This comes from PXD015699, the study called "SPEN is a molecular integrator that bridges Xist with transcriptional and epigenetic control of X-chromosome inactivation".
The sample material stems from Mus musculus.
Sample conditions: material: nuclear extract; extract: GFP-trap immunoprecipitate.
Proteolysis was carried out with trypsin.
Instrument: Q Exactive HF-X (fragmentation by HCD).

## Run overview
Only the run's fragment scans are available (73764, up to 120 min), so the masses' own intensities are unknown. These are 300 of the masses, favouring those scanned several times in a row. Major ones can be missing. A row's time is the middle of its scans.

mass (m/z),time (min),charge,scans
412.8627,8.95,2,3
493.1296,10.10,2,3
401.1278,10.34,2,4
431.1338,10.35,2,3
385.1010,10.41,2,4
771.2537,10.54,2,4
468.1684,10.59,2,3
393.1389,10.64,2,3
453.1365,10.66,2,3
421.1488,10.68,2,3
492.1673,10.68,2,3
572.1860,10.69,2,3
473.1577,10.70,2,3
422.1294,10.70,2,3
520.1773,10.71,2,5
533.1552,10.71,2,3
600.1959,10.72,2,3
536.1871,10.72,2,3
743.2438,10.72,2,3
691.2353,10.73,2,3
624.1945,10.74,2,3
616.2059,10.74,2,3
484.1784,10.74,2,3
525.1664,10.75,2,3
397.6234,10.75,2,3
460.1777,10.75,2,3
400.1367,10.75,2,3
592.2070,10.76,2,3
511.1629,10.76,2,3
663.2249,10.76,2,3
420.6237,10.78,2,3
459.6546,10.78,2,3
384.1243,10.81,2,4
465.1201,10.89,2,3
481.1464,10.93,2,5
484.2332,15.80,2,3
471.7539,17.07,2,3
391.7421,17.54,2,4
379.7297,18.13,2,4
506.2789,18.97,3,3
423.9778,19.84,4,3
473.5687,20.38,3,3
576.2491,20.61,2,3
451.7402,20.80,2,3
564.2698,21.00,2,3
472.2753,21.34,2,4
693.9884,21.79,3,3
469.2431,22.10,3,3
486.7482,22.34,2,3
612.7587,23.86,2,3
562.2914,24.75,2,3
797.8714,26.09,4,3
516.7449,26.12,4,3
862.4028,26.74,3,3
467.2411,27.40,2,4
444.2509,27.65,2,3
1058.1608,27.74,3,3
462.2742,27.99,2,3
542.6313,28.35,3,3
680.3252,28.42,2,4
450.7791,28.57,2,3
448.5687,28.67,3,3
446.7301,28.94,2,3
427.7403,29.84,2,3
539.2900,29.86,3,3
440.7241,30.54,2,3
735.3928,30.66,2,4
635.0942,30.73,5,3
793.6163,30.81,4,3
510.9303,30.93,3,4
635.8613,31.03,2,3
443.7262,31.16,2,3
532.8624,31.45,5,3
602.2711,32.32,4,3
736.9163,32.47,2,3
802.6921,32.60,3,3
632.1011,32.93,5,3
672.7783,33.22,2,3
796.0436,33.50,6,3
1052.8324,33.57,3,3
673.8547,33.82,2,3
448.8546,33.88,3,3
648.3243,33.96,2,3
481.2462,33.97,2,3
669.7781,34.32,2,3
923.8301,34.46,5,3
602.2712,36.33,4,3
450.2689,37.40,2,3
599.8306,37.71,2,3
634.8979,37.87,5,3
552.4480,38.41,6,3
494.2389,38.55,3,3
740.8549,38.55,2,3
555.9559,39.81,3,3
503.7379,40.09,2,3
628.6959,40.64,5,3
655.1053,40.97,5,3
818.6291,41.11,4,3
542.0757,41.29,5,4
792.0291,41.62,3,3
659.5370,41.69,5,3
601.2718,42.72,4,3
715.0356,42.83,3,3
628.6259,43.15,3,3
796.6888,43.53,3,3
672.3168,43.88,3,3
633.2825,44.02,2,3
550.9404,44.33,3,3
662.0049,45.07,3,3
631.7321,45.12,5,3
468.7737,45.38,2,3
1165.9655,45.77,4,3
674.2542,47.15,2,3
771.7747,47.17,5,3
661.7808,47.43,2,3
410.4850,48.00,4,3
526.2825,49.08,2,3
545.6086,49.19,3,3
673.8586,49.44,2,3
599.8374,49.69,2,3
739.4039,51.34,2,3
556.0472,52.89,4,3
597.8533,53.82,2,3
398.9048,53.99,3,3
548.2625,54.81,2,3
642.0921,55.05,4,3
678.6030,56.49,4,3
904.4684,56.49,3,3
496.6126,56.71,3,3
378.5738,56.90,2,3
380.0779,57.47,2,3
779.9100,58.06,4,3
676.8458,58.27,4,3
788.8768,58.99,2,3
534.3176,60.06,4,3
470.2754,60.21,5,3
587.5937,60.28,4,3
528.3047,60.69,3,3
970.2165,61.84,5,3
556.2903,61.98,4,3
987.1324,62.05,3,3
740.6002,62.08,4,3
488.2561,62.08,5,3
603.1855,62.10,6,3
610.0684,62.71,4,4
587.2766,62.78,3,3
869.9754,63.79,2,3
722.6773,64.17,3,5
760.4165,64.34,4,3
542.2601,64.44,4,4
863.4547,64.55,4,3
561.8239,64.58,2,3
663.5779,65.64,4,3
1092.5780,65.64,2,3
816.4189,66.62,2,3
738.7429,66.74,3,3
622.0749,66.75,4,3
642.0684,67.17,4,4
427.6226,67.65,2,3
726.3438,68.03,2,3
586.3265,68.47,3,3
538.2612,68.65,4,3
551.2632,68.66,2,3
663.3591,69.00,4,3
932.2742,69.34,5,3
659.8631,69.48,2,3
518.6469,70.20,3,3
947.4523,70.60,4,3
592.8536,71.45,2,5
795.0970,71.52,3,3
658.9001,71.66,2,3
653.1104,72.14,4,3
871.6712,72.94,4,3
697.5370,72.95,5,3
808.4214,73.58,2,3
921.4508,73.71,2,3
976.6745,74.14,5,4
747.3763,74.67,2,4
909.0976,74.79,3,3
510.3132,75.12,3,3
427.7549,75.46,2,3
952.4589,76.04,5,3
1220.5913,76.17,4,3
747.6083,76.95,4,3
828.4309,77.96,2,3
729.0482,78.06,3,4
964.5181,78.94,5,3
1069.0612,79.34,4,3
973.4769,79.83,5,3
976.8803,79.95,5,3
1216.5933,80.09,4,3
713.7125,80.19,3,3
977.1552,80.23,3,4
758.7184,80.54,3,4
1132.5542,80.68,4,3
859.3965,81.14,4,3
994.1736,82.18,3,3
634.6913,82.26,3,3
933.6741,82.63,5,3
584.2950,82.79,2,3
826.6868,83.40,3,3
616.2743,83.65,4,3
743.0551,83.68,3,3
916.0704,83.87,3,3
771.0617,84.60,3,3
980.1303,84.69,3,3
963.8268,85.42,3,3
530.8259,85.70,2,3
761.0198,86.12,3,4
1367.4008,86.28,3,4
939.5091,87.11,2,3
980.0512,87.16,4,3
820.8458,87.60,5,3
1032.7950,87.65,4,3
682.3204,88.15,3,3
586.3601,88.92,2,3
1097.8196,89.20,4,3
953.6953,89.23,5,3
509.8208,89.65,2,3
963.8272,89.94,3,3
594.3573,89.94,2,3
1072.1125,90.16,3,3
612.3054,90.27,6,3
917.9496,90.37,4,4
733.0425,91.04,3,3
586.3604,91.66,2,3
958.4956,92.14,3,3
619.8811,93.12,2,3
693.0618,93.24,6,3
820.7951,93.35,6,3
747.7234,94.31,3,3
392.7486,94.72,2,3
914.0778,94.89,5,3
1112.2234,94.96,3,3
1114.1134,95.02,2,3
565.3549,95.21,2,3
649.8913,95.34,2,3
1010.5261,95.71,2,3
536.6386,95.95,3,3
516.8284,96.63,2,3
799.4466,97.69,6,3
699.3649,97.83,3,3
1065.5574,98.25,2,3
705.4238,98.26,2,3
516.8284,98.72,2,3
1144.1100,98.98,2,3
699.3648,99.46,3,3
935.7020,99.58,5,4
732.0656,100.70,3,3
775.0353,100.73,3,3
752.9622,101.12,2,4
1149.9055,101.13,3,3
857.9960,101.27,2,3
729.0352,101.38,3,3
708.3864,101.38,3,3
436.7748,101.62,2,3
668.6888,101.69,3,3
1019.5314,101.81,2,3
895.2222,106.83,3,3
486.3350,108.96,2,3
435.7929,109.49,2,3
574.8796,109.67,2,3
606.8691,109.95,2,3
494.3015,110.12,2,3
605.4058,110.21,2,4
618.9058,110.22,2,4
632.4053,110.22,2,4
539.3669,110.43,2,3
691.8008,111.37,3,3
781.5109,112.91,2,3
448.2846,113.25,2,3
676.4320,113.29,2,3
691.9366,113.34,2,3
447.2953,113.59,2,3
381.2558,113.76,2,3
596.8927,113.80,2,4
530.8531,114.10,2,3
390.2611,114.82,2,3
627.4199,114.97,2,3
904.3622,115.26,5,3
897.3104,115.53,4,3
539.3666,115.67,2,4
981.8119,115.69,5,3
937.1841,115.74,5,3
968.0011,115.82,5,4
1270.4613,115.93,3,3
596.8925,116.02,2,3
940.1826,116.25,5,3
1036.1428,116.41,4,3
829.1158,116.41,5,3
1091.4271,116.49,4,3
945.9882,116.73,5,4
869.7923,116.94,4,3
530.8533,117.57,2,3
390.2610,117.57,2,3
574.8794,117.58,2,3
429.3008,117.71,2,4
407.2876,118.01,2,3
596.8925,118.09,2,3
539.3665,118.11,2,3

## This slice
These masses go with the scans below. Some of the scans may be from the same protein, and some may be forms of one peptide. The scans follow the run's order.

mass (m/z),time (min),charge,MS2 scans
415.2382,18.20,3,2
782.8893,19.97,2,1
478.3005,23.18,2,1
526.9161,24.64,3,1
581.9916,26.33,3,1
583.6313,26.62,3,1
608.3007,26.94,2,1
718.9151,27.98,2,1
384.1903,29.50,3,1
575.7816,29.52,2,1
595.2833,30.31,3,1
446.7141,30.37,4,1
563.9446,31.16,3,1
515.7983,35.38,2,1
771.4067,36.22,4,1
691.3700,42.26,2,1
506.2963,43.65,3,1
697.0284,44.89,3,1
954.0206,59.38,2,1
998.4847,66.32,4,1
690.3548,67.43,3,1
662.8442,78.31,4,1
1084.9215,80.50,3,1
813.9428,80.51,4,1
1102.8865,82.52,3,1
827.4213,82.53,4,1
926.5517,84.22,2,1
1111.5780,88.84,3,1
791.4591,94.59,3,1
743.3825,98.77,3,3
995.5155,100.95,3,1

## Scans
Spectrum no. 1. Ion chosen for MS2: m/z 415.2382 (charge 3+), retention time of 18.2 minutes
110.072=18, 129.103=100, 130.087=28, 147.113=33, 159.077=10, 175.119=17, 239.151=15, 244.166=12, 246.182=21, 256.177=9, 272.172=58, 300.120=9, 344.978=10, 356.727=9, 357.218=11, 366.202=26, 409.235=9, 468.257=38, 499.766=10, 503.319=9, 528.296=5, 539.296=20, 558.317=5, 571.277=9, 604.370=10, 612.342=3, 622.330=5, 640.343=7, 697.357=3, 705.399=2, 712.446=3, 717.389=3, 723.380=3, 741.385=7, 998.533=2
Top hit: VRPDATTKEVK 99%
Matched peaks: 129.103: y_1-H2O, 130.087: y_1-NH3, 147.113: y_1, 239.151: b_2-NH3, 246.182: y_2, 256.177: b_2, 357.218: y_3-H2O, 409.235: precursor-H2O 3+, 468.257: b_4, 499.766: b_9 2+, 503.319: y_4, 539.296: b_5, 604.370: y_5, 622.330: b_6-H2O, 640.343: b_6, 723.380: b_7-H2O, 741.385: b_7, 998.533: b_9

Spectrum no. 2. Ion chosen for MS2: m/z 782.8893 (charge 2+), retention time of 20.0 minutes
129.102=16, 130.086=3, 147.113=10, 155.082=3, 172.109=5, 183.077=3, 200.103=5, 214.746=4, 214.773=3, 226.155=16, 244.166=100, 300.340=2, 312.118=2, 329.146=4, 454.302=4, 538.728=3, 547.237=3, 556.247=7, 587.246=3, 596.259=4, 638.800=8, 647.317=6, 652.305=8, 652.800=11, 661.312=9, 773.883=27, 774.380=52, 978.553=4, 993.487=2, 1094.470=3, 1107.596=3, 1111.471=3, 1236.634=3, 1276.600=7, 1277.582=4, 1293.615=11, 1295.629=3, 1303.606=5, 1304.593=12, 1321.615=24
Top hit: QAEEESHRGSPIPK 99%
Matched peaks: 129.102: y_1-H2O, 130.086: y_1-NH3, 147.113: y_1, 172.109: a_2, 183.077: b_2-NH3, 200.103: b_2, 226.155: y_2-H2O, 244.166: y_2, 312.118: b_3-NH3, 329.146: b_3, 454.302: y_4, 547.237: b_10-H2O 2+, 556.247: b_10 2+, 596.259: b_11-NH3 2+, 652.305: b_12-H2O 2+, 652.800: b_12-NH3 2+, 661.312: b_12 2+, 773.883: precursor-H2O 2+, 774.380: precursor-NH3 2+, 978.553: y_9, 1107.596: y_10, 1111.471: b_10, 1236.634: y_11, 1293.615: a_12, 1303.606: b_12-H2O, 1304.593: b_12-NH3, 1321.615: b_12

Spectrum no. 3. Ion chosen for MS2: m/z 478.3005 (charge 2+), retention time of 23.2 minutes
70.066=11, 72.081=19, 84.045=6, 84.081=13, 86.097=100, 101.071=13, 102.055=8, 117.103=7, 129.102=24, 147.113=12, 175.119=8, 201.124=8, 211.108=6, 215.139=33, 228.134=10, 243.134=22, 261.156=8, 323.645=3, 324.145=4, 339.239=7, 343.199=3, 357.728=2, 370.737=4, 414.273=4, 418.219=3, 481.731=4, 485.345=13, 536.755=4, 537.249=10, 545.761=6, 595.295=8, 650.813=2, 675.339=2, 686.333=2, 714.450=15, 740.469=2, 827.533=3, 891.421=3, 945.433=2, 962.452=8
Top hit: GAITQPLKK 98%
Matched peaks: 70.066: Imm-P, 84.045: Imm-Q-NH3, 84.081: Imm-K-NH3, 86.097: Imm-L/I, 101.071: a_2, 129.102: y_1-H2O, 147.113: y_1, 215.139: int(IT), 339.239: int(PLK), 343.199: b_4, 357.728: y_6 2+, 414.273: y_7 2+, 485.345: y_4, 714.450: y_6, 827.533: y_7

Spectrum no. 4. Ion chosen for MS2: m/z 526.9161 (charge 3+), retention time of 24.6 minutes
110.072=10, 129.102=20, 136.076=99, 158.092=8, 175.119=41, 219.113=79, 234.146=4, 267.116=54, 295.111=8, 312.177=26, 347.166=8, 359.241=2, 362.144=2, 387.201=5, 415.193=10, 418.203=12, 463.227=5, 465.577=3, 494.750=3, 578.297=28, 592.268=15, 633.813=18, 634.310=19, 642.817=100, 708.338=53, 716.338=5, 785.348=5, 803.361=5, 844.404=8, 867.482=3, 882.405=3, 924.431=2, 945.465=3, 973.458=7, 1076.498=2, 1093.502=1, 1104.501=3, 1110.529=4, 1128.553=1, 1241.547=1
Top hit: YMETLRTENEHR 98%
Matched peaks: 110.072: Imm-H, 136.076: Imm-Y, 158.092: y_1-NH3, 175.119: y_1, 267.116: a_2, 295.111: b_2, 312.177: y_2, 387.201: int(RTE), 578.297: y_9 2+, 633.813: y_10-H2O 2+, 634.310: y_10-NH3 2+, 642.817: y_10 2+, 708.338: y_11 2+, 785.348: y_6, 924.431: y_7-NH3

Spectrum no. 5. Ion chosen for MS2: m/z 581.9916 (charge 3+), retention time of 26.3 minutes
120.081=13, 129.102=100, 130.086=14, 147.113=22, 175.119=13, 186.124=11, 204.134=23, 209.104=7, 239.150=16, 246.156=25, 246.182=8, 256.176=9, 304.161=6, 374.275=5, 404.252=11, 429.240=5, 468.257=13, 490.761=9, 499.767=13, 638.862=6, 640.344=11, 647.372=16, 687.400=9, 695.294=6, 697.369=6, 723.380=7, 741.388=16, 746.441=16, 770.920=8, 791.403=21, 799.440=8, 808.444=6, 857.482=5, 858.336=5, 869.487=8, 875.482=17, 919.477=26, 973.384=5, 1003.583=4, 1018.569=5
Relative to scan 1, the neutral mass is about 500.26 Da heavier. Recurring here: scan 1's b_2, b_4, b_6, b_7, b_9 2+ and y_1. Shifted by that mass: scan 1's y_2 to 746.441 (y_7 here), y_4 to 1003.583 (y_9 here).
Top hit: VRPDATTKEVKDSLGK 99%
Matched peaks: 120.081: b_2-NH3 2+, 129.102: y_1-H2O, 130.086: y_1-NH3, 147.113: y_1, 186.124: y_2-H2O, 204.134: y_2, 239.150: b_2-NH3, 256.176: b_2, 404.252: y_4, 429.240: y_8-H2O 2+, 468.257: b_4, 490.761: b_9-H2O 2+, 499.767: b_9 2+, 638.862: y_12 2+, 640.344: b_6, 647.372: y_6, 723.380: b_7-H2O, 741.388: b_7, 746.441: y_7, 770.920: b_14 2+, 869.487: b_8, 875.482: y_8, 1003.583: y_9

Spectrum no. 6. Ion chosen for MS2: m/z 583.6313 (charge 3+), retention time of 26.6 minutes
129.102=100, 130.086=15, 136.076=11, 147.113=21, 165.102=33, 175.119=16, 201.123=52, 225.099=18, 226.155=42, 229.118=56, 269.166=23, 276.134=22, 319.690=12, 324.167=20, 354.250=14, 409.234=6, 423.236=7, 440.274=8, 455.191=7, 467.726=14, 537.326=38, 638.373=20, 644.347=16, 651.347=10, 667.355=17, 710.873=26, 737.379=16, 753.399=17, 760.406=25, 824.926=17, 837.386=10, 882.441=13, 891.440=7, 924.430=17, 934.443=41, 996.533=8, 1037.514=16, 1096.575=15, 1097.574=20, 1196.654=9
Top hit: FQGEPKKPPMNGYQK 90%
Matched peaks: 129.102: y_1-H2O, 130.086: y_1-NH3, 136.076: Imm-Y, 147.113: y_1, 276.134: b_2, 467.726: y_8 2+, 644.347: y_11 2+, 737.379: y_13 2+, 837.386: y_7, 934.443: y_8
Probable co-eluting peptide: VEVSHVTLEDTPHRK (3+), giving 229.118: b_2, 440.274: y_3, 537.326: y_4, 638.373: y_5, 651.347: b_6, 753.399: y_6, 882.441: y_7, 1096.575: y_9

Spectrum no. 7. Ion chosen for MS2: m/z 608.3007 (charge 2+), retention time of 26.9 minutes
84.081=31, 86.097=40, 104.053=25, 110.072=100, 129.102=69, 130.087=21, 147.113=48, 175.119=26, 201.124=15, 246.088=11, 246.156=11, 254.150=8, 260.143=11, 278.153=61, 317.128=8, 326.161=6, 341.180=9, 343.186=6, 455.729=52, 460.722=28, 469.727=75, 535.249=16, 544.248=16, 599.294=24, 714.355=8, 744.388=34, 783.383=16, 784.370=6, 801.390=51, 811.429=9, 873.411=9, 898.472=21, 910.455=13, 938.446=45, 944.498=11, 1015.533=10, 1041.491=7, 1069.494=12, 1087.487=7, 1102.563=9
Top hit: WREELSHMK 99%
Matched peaks: 84.081: Imm-K-NH3, 86.097: Imm-L/I, 104.053: Imm-M, 110.072: Imm-H, 129.102: y_1-H2O, 130.087: y_1-NH3, 147.113: y_1, 201.124: int(LS), 260.143: y_2-H2O, 278.153: y_2, 326.161: b_2-NH3, 343.186: b_2, 460.722: b_7-H2O 2+, 469.727: b_7 2+, 535.249: b_8 2+, 599.294: precursor-H2O 2+, 714.355: b_5, 783.383: b_6-H2O, 801.390: b_6, 873.411: y_7, 910.455: a_7, 938.446: b_7, 1041.491: a_8, 1069.494: b_8

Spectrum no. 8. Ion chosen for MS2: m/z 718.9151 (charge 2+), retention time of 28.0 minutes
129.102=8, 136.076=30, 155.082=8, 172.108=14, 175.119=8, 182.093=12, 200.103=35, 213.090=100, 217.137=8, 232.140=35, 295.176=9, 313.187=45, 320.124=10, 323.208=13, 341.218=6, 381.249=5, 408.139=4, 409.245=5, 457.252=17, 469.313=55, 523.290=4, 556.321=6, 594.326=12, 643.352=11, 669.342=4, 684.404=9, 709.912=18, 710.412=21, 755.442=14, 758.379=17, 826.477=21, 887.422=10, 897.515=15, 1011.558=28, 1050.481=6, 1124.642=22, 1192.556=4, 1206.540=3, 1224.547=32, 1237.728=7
Top hit: QAIINAAASQPPKK 99%
Matched peaks: 129.102: y_1-H2O, 172.108: a_2, 182.093: b_2-H2O, 200.103: b_2, 295.176: b_3-H2O, 313.187: b_3, 323.208: int(PPK), 341.218: int(IIN), 409.245: b_4-NH3, 469.313: y_4, 523.290: b_5-NH3, 594.326: b_6-NH3, 684.404: y_6, 709.912: precursor-H2O 2+, 710.412: precursor-H2O 2+ isotope, 755.442: y_7, 826.477: y_8, 897.515: y_9, 1011.558: y_10, 1124.642: y_11, 1237.728: y_12

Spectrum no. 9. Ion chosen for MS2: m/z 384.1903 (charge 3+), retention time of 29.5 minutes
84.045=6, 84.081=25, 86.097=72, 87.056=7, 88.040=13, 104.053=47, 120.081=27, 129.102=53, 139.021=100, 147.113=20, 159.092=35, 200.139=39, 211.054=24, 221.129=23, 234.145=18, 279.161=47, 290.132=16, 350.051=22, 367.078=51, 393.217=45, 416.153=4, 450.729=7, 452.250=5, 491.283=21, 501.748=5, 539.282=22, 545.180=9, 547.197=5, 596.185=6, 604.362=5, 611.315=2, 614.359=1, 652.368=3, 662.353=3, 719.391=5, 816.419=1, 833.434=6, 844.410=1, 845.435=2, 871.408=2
Top hit: MWNDLSEKK 99%
Matched peaks: 84.045: Imm-E-H2O, 84.081: Imm-K-NH3, 86.097: Imm-L/I, 87.056: Imm-N, 88.040: Imm-D, 104.053: Imm-M, 129.102: y_1-H2O, 147.113: y_1, 159.092: Imm-W, 290.132: a_2, 416.153: int(WND), 491.283: y_4, 501.748: y_8-NH3 2+, 547.197: b_4, 604.362: y_5, 719.391: y_6, 833.434: y_7

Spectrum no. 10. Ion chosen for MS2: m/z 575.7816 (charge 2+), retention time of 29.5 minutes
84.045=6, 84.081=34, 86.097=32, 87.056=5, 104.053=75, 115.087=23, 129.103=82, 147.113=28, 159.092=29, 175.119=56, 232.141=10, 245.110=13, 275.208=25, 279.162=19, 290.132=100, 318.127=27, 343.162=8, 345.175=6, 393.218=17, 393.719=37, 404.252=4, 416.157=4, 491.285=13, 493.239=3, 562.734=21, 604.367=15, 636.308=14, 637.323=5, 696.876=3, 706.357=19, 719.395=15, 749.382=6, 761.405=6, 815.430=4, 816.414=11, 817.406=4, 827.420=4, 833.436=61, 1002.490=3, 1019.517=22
Same neutral mass as scan 9, at another charge and at about the same time. The peaks in common include scan 9's y_1, y_4, y_5, y_6 and y_7.
Top hit: MWNDLSEKK 99%
Matched peaks: 84.045: Imm-E-H2O, 84.081: Imm-K-NH3, 86.097: Imm-L/I, 87.056: Imm-N, 104.053: Imm-M, 129.103: y_1-H2O, 147.113: y_1, 159.092: Imm-W, 275.208: y_2, 290.132: a_2, 318.127: b_2, 343.162: int(NDL), 345.175: int(SEK), 404.252: y_3, 416.157: int(WND), 491.285: y_4, 604.367: y_5, 719.395: y_6, 815.430: y_7-H2O, 816.414: y_7-NH3, 833.436: y_7, 1002.490: y_8-NH3, 1019.517: y_8

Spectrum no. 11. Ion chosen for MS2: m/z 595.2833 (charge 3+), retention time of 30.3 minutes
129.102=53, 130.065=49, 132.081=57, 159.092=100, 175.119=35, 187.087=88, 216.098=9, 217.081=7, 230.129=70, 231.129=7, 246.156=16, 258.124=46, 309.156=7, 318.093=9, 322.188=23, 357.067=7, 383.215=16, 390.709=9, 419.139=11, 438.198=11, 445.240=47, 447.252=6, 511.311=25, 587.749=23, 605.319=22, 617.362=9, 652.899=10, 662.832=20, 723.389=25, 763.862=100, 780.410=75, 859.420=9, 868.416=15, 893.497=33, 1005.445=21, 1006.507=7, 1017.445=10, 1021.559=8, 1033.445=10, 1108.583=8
Top hit: AWSDDTSQLGPDKHAR 99%
Matched peaks: 159.092: Imm-W, 175.119: y_1, 216.098: int(SQ), 217.081: int(DT), 230.129: a_2, 246.156: y_2, 258.124: b_2, 318.093: int(SDD), 383.215: y_3, 390.709: y_7 2+, 419.139: int(SDDT), 447.252: y_8 2+, 511.311: y_4, 605.319: y_11 2+, 662.832: y_12 2+, 723.389: y_6, 763.862: y_14 2+, 780.410: y_7, 893.497: y_8, 1021.559: y_9, 1108.583: y_10

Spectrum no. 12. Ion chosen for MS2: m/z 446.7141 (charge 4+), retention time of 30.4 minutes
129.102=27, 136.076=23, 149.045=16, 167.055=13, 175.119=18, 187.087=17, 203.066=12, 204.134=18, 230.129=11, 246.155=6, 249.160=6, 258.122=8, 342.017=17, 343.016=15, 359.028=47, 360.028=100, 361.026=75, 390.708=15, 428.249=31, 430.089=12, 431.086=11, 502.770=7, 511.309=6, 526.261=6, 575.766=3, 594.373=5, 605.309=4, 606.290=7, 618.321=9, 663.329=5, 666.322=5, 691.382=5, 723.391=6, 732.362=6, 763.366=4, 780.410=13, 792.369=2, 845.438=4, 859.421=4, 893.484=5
Same neutral mass as scan 11, in a different charge state and at about the same time. Shared peaks include that scan's b_2, y_1, y_2, y_4, y_6, y_7, y_7 2+ and y_8.
Top hit: AWSDDTSQLGPDKHAR 99%
Matched peaks: 175.119: y_1, 230.129: a_2, 246.155: y_2, 258.122: b_2, 390.708: y_7 2+, 502.770: y_9-NH3 2+, 511.309: y_4, 723.391: y_6, 780.410: y_7, 893.484: y_8

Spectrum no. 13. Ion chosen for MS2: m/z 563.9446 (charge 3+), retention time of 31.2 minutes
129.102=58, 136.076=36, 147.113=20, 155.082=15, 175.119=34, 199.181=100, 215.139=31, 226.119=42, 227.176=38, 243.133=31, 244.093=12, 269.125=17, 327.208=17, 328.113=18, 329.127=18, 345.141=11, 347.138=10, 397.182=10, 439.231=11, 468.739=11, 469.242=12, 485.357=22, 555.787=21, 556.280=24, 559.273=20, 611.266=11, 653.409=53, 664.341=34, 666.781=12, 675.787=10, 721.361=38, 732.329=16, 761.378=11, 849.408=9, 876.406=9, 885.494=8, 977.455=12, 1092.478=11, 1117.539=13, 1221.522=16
Top hit: LIIEEDTDNENEKK 99%
Matched peaks: 129.102: y_1-H2O, 147.113: y_1, 199.181: a_2, 227.176: b_2, 611.266: y_10 2+, 666.781: y_11-H2O 2+, 675.787: y_11 2+, 732.329: y_12 2+, 761.378: y_6, 876.406: y_7, 977.455: y_8, 1092.478: y_9, 1221.522: y_10
Probable co-eluting peptide: MSQPQPGNQGPQTYR (3+), giving 175.119: y_1, 347.138: b_3, 439.231: y_3, 664.341: y_5, 721.361: y_6, 1117.539: y_10

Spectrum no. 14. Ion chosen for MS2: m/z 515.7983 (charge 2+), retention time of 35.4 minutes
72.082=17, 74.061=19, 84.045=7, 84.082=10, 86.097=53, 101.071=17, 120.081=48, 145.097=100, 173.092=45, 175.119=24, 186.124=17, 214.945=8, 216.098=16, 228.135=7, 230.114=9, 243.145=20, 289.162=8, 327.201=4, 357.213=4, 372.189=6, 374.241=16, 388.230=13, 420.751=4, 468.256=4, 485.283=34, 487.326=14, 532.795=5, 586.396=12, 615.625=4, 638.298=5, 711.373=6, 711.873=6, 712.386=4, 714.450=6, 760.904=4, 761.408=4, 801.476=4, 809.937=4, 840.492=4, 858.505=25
Top hit: TAGSQVINLK 99%
Matched peaks: 72.082: Imm-V, 74.061: a_1, 84.045: Imm-Q-NH3, 84.082: Imm-K-NH3, 86.097: Imm-L/I, 101.071: Imm-Q, 145.097: a_2, 173.092: b_2, 216.098: int(SQ), 228.135: int(QV), 230.114: b_3, 327.201: int(VIN), 357.213: y_3-NH3, 372.189: int(GSQV), 374.241: y_3, 420.751: y_8-H2O 2+, 487.326: y_4, 586.396: y_5, 714.450: y_6, 801.476: y_7, 840.492: y_8-H2O, 858.505: y_8

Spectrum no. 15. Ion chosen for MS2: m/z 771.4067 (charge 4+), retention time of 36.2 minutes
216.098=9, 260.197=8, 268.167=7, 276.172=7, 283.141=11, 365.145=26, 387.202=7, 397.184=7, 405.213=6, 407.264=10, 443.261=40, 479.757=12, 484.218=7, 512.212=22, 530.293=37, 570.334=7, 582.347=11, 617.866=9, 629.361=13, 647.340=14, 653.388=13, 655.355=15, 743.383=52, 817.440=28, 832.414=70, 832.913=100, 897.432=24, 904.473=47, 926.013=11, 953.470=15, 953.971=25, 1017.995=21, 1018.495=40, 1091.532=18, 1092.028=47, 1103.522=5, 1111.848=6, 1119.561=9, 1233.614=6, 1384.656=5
Top hit: RLEQQKPAVIAASTTSPANNTSSTVSPAQK 90%
Matched peaks: 268.167: int(PAV), 283.141: int(PAN), 397.184: int(PANN), 443.261: y_4, 530.293: y_5, 582.347: b_10 2+, 617.866: b_11 2+, 629.361: y_6, 653.388: b_12 2+, 655.355: b_5, 817.440: y_8, 904.473: y_9, 1119.561: y_11, 1233.614: y_12

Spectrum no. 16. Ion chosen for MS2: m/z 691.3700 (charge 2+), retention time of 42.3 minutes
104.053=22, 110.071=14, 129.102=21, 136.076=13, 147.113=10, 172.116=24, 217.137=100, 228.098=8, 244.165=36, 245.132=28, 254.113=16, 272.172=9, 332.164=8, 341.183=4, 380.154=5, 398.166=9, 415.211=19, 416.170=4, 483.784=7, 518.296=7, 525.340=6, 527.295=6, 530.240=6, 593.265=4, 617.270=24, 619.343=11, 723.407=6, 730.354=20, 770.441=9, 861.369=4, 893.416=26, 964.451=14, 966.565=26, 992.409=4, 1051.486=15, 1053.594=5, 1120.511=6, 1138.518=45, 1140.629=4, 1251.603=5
Top hit: GSPSSPVGSTPAIPK 99%
Matched peaks: 129.102: y_1-H2O, 147.113: y_1, 244.165: y_2, 341.183: int(SPVG), 398.166: b_5-H2O, 483.784: y_10 2+, 518.296: y_11-H2O 2+, 525.340: y_5, 527.295: y_11 2+, 619.343: y_13 2+, 770.441: y_8, 966.565: y_10, 1053.594: y_11, 1140.629: y_12
Probable co-eluting peptide: MLSSAYISDHMK (2+), giving 245.132: b_2, 332.164: b_3, 415.211: y_3, 530.240: y_4, 617.270: y_5, 730.354: y_6, 893.416: y_7, 964.451: y_8, 1051.486: y_9, 1138.518: y_10, 1251.603: y_11

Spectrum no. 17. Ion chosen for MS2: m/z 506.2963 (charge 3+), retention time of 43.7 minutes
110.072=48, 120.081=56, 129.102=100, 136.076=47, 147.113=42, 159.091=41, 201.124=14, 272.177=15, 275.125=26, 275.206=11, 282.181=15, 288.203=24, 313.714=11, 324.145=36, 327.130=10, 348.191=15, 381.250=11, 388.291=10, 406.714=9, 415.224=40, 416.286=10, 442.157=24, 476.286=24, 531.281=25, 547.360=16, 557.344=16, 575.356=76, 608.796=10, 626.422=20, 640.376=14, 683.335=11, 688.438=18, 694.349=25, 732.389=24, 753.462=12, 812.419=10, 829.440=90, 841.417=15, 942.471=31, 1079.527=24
Top hit: KSIFVLPNDDLKK 99%
Matched peaks: 120.081: Imm-F, 129.102: y_1-H2O, 147.113: y_1, 275.206: y_2, 327.130: int(PND), 348.191: int(SIF), 388.291: y_3, 406.714: y_7-NH3 2+, 415.224: y_7 2+, 442.157: int(PNDD), 476.286: b_4, 547.360: a_5, 557.344: b_5-H2O, 575.356: b_5, 683.335: int(PNDDLK), 688.438: b_6, 732.389: y_6, 812.419: y_7-NH3, 829.440: y_7

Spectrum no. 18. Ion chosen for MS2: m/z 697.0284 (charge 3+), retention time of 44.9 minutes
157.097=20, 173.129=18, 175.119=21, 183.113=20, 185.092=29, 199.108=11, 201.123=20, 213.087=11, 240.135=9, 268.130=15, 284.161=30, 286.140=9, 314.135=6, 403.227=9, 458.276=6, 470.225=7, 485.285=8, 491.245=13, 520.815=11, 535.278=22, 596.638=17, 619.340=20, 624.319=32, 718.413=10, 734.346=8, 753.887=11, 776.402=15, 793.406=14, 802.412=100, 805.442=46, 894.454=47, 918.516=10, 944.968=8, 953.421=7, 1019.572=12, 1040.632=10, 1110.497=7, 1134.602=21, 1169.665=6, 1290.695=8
Top hit: LSTPSPDTGVDTISVKEQSK 99%
Matched peaks: 157.097: int(GV), 173.129: a_2, 183.113: b_2-H2O, 185.092: int(PS), 199.108: int(TP), 201.123: b_2, 213.087: int(PD), 268.130: int(STP-H2O), 284.161: b_3-H2O, 286.140: int(STP), 314.135: int(PDT), 403.227: y_7 2+, 470.225: int(PDTGV), 491.245: y_4, 596.638: y_17 3+, 619.340: y_5, 718.413: y_6, 753.887: y_14 2+, 793.406: y_15-H2O 2+, 802.412: y_15 2+, 805.442: y_7, 894.454: y_17 2+, 918.516: y_8, 1019.572: y_9, 1134.602: y_10, 1290.695: y_12

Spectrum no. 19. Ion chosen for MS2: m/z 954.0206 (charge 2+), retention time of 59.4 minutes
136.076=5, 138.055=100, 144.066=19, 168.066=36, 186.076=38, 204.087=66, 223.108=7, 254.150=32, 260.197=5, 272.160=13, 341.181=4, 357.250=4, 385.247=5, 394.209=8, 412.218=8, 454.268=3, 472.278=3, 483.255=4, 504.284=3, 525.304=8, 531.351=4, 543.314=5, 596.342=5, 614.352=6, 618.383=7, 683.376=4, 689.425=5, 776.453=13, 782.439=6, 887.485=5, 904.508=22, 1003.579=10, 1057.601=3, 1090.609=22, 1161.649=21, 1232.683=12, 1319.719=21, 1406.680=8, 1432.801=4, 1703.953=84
Top hit: ATVISAASVQSASSAIIK with O-linked sugar of composition HexNAc1 (+203.079 Da); the site is not settled 90%
Matched peaks: 138.055: HexNAc fragment oxonium, 144.066: HexNAc fragment oxonium, 168.066: HexNAc-2H2O oxonium, 186.076: HexNAc-H2O oxonium, 204.087: HexNAc oxonium, 254.150: b_3-H2O, 260.197: y_2, 272.160: b_3, 357.250: a_4, 385.247: b_4, 454.268: b_5-H2O, 472.278: b_5, 525.304: b_6-H2O, 531.351: y_5, 543.314: b_6, 596.342: b_7-H2O, 614.352: b_7, 618.383: y_6, 683.376: b_8-H2O, 689.425: y_7, 776.453: y_8, 782.439: b_9-H2O, 887.485: y_9-NH3, 904.508: y_9, 1003.579: y_10, 1090.609: y_11, 1161.649: y_12, 1232.683: y_13, 1319.719: y_14, 1432.801: y_15, 1703.953: Y0

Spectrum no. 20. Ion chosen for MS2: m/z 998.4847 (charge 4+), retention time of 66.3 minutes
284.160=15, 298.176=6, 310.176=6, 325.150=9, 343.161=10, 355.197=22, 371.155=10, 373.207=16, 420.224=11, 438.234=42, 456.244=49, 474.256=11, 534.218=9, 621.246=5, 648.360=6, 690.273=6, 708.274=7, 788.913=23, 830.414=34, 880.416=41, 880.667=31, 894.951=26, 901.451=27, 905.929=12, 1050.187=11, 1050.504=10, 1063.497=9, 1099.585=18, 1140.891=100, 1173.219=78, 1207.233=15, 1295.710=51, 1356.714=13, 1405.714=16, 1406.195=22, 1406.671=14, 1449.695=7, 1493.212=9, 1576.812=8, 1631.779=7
Top hit: ASLTTPGSEYSSPSVISVSKGS(ph)PDGSHPVVVAPYSGGPPR 30%; or ASLTTPGSEYSSPSVIS(ph)VSKGSPDGSHPVVVAPYSGGPPR 10%; or ASLTTPGSEY(ph)SSPSVISVSKGSPDGSHPVVVAPYSGGPPR 10%; or ASLTTPGSEYSSPSVISVS(ph)KGSPDGSHPVVVAPYSGGPPR 10%
Matched peaks (first sequence): 284.160: int(PSV), 343.161: int(TPGS), 355.197: b_4-H2O, 371.155: int(PGSE), 373.207: b_4, 456.244: b_5-H2O, 474.256: b_5, 534.218: int(PGSEY), 621.246: int(PGSEYS), 648.360: y_13 2+, 788.913: y_16 2+, 830.414: y_8, 894.951: y_18 2+, 901.451: y_9, 1099.585: y_11, 1173.219: y_35 3+, 1295.710: y_13, 1356.714: y_28-H3PO4 2+, 1405.714: y_28 2+, 1576.812: y_16

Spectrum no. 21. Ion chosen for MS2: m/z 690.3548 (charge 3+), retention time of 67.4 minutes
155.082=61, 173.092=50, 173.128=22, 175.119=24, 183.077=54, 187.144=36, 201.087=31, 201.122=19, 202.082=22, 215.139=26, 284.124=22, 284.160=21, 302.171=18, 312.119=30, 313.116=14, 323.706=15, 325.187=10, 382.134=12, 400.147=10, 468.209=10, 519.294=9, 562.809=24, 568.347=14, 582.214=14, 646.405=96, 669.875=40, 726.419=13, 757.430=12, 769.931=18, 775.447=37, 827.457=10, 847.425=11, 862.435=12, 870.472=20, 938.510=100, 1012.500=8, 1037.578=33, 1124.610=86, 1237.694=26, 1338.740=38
Top hit: EAESNSITLSVYEPFKVR 99%
Matched peaks: 173.092: a_2, 173.128: int(SI-CO), 175.119: y_1, 183.077: b_2-H2O, 187.144: int(IT-CO), 201.087: b_2, 201.122: int(SI), 202.082: int(SN), 215.139: int(IT), 284.160: int(SIT-H2O), 302.171: int(SIT), 312.119: b_3-H2O, 323.706: y_5 2+, 519.294: y_8 2+, 562.809: y_9 2+, 646.405: y_5, 669.875: y_11 2+, 726.419: y_12 2+, 757.430: y_6-H2O, 769.931: y_13 2+, 775.447: y_6, 870.472: y_15 2+, 938.510: y_7, 1037.578: y_8, 1124.610: y_9, 1237.694: y_10, 1338.740: y_11

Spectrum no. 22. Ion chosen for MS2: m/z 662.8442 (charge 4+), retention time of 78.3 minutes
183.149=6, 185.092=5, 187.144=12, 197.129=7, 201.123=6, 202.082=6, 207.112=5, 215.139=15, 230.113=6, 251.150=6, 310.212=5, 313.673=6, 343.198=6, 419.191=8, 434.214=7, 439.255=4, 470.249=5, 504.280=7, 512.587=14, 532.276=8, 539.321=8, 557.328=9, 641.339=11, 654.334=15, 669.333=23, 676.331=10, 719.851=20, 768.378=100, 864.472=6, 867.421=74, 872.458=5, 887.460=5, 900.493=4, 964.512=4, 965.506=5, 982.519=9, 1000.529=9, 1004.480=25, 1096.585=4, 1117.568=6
Top hit: LTITQLESNIPSSFLHPNWASHR 90%
Matched peaks: 185.092: int(PS), 187.144: a_2, 197.129: b_2-H2O, 202.082: int(SN), 215.139: b_2, 230.113: int(TQ), 251.150: int(LH), 310.212: b_3-H2O, 343.198: int(ITQ), 419.191: int(PSSF), 434.214: y_7 2+, 470.249: y_4, 512.587: y_13 3+, 532.276: int(PSSFL), 539.321: b_5-H2O, 557.328: b_5, 669.333: int(PSSFLH), 676.331: y_11 2+, 719.851: y_12 2+, 768.378: y_13 2+, 867.421: y_7, 982.519: b_9-H2O, 1000.529: b_9, 1004.480: y_8, 1096.585: b_10-NH3, 1117.568: y_9

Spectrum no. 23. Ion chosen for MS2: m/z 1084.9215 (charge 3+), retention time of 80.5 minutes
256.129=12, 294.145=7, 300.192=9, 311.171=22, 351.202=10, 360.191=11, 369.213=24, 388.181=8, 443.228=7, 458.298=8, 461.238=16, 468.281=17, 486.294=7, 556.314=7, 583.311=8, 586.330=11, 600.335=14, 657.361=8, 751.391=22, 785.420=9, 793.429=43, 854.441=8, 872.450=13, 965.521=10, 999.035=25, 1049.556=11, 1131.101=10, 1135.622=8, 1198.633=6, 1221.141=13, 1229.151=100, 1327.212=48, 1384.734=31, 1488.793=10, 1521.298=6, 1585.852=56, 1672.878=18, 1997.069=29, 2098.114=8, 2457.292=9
Top hit: VLSSVNPVPVYTPNLSPPANAGITLPMRGYK 90%
Matched peaks: 300.192: b_3, 311.171: int(VNP), 360.191: int(PVY), 369.213: b_4-H2O, 388.181: int(SSVN), 458.298: a_5, 461.238: int(PVYT), 468.281: b_5-H2O, 486.294: b_5, 556.314: int(PVPVY), 583.311: b_6-NH3, 600.335: b_6, 657.361: int(PVPVYT), 751.391: y_6, 793.429: y_15 2+, 965.521: y_8, 999.035: y_19 2+, 1049.556: y_20 2+, 1131.101: y_21 2+, 1135.622: y_10, 1229.151: y_23 2+, 1327.212: y_25 2+, 1488.793: y_14, 1585.852: y_15, 1672.878: y_16, 1997.069: y_19, 2098.114: y_20, 2457.292: y_23

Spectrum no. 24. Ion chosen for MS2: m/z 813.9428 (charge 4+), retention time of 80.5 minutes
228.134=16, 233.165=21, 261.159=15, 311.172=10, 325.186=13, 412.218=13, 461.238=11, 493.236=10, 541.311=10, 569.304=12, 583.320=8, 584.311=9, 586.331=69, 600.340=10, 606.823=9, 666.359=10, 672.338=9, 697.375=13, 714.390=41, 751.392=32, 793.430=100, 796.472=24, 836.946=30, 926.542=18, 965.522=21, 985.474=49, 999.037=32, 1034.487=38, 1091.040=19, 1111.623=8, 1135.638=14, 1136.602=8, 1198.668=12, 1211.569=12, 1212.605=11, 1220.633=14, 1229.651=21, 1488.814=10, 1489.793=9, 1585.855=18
Same neutral mass as scan 23, in a different charge state and at about the same time. The peaks in common include that scan's b_6, y_6, y_8, y_10, y_14, y_15, y_15 2+ and y_19 2+.
Top hit: VLSSVNPVPVYTPNLSPPANAGITLPMRGYK 90%
Matched peaks: 228.134: int(NL), 311.172: int(VNP), 325.186: int(PNL), 412.218: int(PNLS), 461.238: int(PVYT), 600.340: b_6, 666.359: y_19 3+, 672.338: int(PVYTPN), 751.392: y_6, 793.430: y_15 2+, 836.946: y_16 2+, 965.522: y_8, 999.037: y_19 2+, 1135.638: y_10, 1220.633: y_23-NH3 2+, 1488.814: y_14, 1585.855: y_15

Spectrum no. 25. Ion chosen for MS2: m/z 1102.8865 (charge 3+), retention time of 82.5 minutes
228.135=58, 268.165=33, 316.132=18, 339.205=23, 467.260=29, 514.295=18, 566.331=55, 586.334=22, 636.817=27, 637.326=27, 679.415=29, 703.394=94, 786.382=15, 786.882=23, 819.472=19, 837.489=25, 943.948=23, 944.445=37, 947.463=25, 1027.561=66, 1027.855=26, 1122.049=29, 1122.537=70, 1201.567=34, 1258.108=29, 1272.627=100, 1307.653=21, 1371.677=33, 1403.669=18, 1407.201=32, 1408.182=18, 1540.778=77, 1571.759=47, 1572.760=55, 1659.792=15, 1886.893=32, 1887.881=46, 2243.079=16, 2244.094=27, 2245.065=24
Top hit: VQPGIAGAVISAPASTPMSPAMPLDEDPSKLCR 90%
Matched peaks: 228.135: b_2, 268.165: int(PGI), 316.132: int(PMS), 339.205: int(PGIA), 467.260: int(PGIAGA), 566.331: b_6, 636.817: y_11 2+, 703.394: y_6, 786.382: y_14 2+, 786.882: y_14 2+ isotope, 943.948: y_17 2+, 944.445: y_17 2+ isotope, 947.463: y_8, 1272.627: y_11, 1403.669: y_12, 1571.759: y_14, 1572.760: y_14 isotope, 1886.893: y_17, 1887.881: y_17 isotope

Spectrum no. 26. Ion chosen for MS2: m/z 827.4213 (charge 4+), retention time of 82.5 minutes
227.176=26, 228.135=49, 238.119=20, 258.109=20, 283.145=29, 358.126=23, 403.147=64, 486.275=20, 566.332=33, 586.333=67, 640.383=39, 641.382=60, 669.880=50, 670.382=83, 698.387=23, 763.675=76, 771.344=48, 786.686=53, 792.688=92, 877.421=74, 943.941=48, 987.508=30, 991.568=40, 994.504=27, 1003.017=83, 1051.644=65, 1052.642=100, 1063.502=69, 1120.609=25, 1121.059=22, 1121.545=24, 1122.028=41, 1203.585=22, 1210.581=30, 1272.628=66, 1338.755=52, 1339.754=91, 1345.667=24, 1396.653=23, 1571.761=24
The same neutral mass as scan 25, in a different charge state and at about the same time. Shared peaks include scan 25's b_2, b_6, y_11, y_14 and y_17 2+.
Top hit: VQPGIAGAVISAPASTPMSPAMPLDEDPSKLCR 60%
Matched peaks: 228.135: b_2, 566.332: b_6, 943.941: y_17 2+, 1122.028: y_21 2+, 1272.628: y_11, 1571.761: y_14

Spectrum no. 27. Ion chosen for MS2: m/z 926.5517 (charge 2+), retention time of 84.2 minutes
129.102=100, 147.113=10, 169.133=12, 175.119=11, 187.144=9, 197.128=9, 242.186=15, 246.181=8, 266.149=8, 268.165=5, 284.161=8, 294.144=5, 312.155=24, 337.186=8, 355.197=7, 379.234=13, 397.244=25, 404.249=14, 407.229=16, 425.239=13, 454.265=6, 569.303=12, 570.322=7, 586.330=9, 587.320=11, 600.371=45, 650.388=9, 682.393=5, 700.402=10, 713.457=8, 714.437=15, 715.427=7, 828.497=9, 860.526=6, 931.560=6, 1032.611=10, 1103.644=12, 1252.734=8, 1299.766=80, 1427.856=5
Top hit: (pyro)-QVTIKPVATAFLPVSAVK 99%
Matched peaks: 129.102: y_1-H2O, 147.113: y_1, 169.133: int(PV-CO), 197.128: int(PV), 242.186: int(IK), 246.181: y_2, 268.165: int(PVA), 284.161: a_3, 294.144: b_3-H2O, 312.155: b_3, 355.197: int(PVSA), 397.244: a_4, 404.249: y_4, 407.229: b_4-H2O, 425.239: b_4, 454.265: int(PVSAV), 570.322: b_11 2+, 587.320: int(PVATAF), 600.371: y_6, 650.388: b_6, 713.457: y_7, 714.437: y_14 2+, 860.526: y_8, 931.560: y_9, 1032.611: y_10, 1103.644: y_11, 1252.734: b_12, 1299.766: y_13, 1427.856: y_14

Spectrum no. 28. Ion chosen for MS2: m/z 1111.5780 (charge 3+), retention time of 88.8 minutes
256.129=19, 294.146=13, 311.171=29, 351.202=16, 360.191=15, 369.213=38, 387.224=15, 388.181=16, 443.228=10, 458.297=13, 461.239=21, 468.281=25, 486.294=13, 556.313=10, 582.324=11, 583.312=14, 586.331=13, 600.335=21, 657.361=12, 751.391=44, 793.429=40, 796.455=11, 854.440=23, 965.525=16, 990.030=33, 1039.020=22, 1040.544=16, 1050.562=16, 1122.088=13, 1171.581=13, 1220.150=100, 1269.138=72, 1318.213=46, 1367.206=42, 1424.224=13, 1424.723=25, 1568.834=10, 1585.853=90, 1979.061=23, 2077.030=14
Compared with scan 23, this peptide measures about 79.97 Da heavier. The peaks in common include scan 23's b_5, b_6, y_6, y_8, y_15 and y_15 2+. Moved by the same mass, divided by the ion's charge: that scan's y_19 to 2077.030, y_19 2+ to 1039.020, y_23 2+ to 1269.138, y_25 2+ to 1367.206.
Top hit: VLSSVNPVPVYTPNLS(ph)PPANAGITLPMRGYK 85%
Matched peaks: 311.171: int(VNP), 360.191: int(PVY), 369.213: b_4-H2O, 387.224: b_4, 388.181: int(SSVN), 458.297: a_5, 461.239: int(PVYT), 468.281: b_5-H2O, 486.294: b_5, 556.313: int(PVPVY), 582.324: b_6-H2O, 583.312: b_6-NH3, 600.335: b_6, 657.361: int(PVPVYT), 751.391: y_6, 793.429: y_15 2+, 796.455: b_8, 965.525: y_8, 990.030: y_19-H3PO4 2+, 1039.020: y_19 2+, 1122.088: y_21-H3PO4 2+, 1220.150: y_23-H3PO4 2+, 1269.138: y_23 2+, 1318.213: y_25-H3PO4 2+, 1367.206: y_25 2+, 1424.224: y_26 2+, 1424.723: y_26 2+ isotope, 1568.834: y_15-NH3, 1585.853: y_15, 1979.061: y_19-H3PO4, 2077.030: y_19

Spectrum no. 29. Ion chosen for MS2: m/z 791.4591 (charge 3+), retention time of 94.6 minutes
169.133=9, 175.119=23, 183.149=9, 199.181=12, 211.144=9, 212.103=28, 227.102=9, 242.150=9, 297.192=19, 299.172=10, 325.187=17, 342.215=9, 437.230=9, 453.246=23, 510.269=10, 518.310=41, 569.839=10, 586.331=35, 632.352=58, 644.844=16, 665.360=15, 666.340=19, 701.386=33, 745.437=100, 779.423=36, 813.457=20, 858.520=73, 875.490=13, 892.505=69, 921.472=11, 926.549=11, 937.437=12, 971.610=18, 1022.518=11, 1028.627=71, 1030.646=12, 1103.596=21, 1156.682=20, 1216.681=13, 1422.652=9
Top hit: IWHTQLLPGGLQGLILNPVFR 99%
Matched peaks: 175.119: y_1, 183.149: int(LP-CO), 211.144: int(LP), 212.103: int(NP), 242.150: int(QL), 299.172: int(GLQ), 325.187: int(LNP), 437.230: b_3, 453.246: int(PGGLQ), 510.269: int(PGGLQG), 518.310: y_4, 632.352: y_5, 666.340: b_5, 701.386: b_13 2+, 745.437: y_6, 779.423: b_6, 858.520: y_7, 892.505: b_7, 971.610: y_8, 1028.627: y_9, 1103.596: b_10, 1156.682: y_10, 1216.681: b_11

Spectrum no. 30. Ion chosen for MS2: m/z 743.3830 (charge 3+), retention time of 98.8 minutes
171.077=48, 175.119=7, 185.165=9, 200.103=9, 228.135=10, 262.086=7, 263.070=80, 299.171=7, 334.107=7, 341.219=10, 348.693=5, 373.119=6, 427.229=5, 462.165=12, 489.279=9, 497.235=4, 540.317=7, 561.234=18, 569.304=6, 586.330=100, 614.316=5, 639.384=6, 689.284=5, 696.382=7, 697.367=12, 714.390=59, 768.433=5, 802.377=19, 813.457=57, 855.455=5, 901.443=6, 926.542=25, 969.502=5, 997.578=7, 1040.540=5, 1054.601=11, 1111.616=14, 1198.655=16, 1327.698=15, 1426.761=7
Top hit: unidentified

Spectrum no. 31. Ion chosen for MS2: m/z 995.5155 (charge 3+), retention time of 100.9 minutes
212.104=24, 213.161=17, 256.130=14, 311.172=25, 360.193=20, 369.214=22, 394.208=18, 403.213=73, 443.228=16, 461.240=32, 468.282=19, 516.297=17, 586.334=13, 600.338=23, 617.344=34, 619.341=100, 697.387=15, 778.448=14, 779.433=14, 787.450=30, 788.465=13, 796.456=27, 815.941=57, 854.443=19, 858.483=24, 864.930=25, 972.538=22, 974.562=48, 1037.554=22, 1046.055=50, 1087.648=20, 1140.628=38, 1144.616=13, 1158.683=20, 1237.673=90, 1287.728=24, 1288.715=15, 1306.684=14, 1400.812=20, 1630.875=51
Compared with scan 28, the neutral mass is about 348.19 Da lighter. Recurring here: scan 28's b_6 and b_8. Moved by the same mass, divided by the ion's charge: scan 28's y_6 to 403.213 (y_3 here), y_8 to 617.344 (y_5 here), y_15 to 1237.673 (y_12 here), y_15 2+ to 619.341 (y_12 2+ here), y_19 2+ to 864.930 (y_16 2+ here).
Top hit: VLSSVNPVPVYTPNLS(ph)PPANAGITLPMR 95%
Matched peaks: 212.104: int(NP), 213.161: b_2, 311.172: int(VNP), 360.193: int(PVY), 369.214: b_4-H2O, 403.213: y_3, 461.240: int(PVYT), 468.282: b_5-H2O, 516.297: y_4, 600.338: b_6, 617.344: y_5, 619.341: y_12 2+, 697.387: b_7, 778.448: b_8-H2O, 779.433: b_8-NH3, 787.450: y_7, 796.456: b_8, 815.941: y_16-H3PO4 2+, 858.483: y_8, 864.930: y_16 2+, 972.538: y_9, 974.562: b_10-H2O, 1046.055: y_20-H3PO4 2+, 1140.628: y_11, 1237.673: y_12, 1306.684: y_13-H3PO4, 1630.875: y_16-H3PO4

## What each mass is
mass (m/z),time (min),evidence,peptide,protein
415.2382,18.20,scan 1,VRPDATTKEVK,Ubtf
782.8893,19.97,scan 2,QAEEESHRGSPIPK,Dnttip1
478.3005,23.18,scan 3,GAITQPLKK,Znf532
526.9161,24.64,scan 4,YMETLRTENEHR,Dnttip1
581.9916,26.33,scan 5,VRPDATTKEVKDSLGK,Ubtf
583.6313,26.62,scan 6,FQGEPKKPPMNGYQK,Ubtf
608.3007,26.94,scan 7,WREELSHMK,Klf4
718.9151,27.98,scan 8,QAIINAAASQPPKK,Znf532
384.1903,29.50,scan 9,MWNDLSEKK,a variant or close relative of Ubtf
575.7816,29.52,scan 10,MWNDLSEKK,a variant or close relative of Ubtf
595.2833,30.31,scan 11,AWSDDTSQLGPDKHAR,Gtf2h4
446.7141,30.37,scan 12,AWSDDTSQLGPDKHAR,Gtf2h4
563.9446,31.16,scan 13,LIIEEDTDNENEKK,Bptf
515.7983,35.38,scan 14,TAGSQVINLK,Znf532
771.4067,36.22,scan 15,RLEQQKPAVIAASTTSPANNTSSTVSPAQK,Bptf
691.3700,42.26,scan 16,GSPSSPVGSTPAIPK,Znf532
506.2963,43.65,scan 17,KSIFVLPNDDLKK,Bptf
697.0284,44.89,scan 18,LSTPSPDTGVDTISVKEQSK,Bptf
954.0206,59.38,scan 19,"ATVISAASVQSASSAIIK, carrying O-linked sugar of composition HexNAc1 (+203.079 Da) at an undetermined site",Znf532
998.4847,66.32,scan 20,ASLTTPGSEYSSPSVISVSKGS(ph)PDGSHPVVVAPYSGGPPR (only a guess),"Klf4, if the peptide is right"
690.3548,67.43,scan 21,EAESNSITLSVYEPFKVR,Znf532
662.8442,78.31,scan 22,LTITQLESNIPSSFLHPNWASHR,Bptf
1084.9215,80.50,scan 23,VLSSVNPVPVYTPNLSPPANAGITLPMRGYK,Znf532
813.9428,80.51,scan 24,VLSSVNPVPVYTPNLSPPANAGITLPMRGYK,Znf532
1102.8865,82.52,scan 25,VQPGIAGAVISAPASTPMSPAMPLDEDPSKLCR,Znf532
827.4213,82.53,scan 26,VQPGIAGAVISAPASTPMSPAMPLDEDPSKLCR (uncertain),"Znf532, if the peptide is right"
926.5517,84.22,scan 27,(pyro)-QVTIKPVATAFLPVSAVK,Znf532
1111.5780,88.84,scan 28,VLSSVNPVPVYTPNLS(ph)PPANAGITLPMRGYK,Znf532
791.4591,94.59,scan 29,IWHTQLLPGGLQGLILNPVFR,Gtf2h4
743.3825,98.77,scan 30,unlabelled,-
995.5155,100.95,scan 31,VLSSVNPVPVYTPNLS(ph)PPANAGITLPMR,Znf532

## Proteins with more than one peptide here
- Scans 1, 5, 6, 9 and 10: 4 peptides of Nucleolar transcription factor 1 (Ubtf, P25976) or of its close relatives.
- Scans 2 and 4: 2 peptides of Deoxynucleotidyltransferase terminal-interacting protein 1 (Dnttip1, Q99LB0). These scans cover residues 151-164 and 309-320 of its 328 residues.
- Scans 3, 8, 14, 16, 19, 21, 23, 24, 25, 27, 28 and 31: 10 peptides of Zinc finger protein 532 (Znf532, Q6NXK2). These scans cover residues 203-220, 345-359, 441-468, 477-494, 552-565, 586-616, 716-748 and 892-900 of its 1036 residues. Scan 26 may belong here too.
- Scans 11, 12 and 29: 2 peptides of General transcription factor IIH subunit 4 (Gtf2h4, O70422). These scans cover residues 96-116 and 129-144 of its 463 residues.
- Scans 13, 15, 17, 18 and 22: 5 peptides of Bromodomain PHD finger transcription factor (Bptf, A2A654). These scans cover residues 489-502, 920-942, 1762-1781, 1845-1857 and 2046-2075 of its 3036 residues.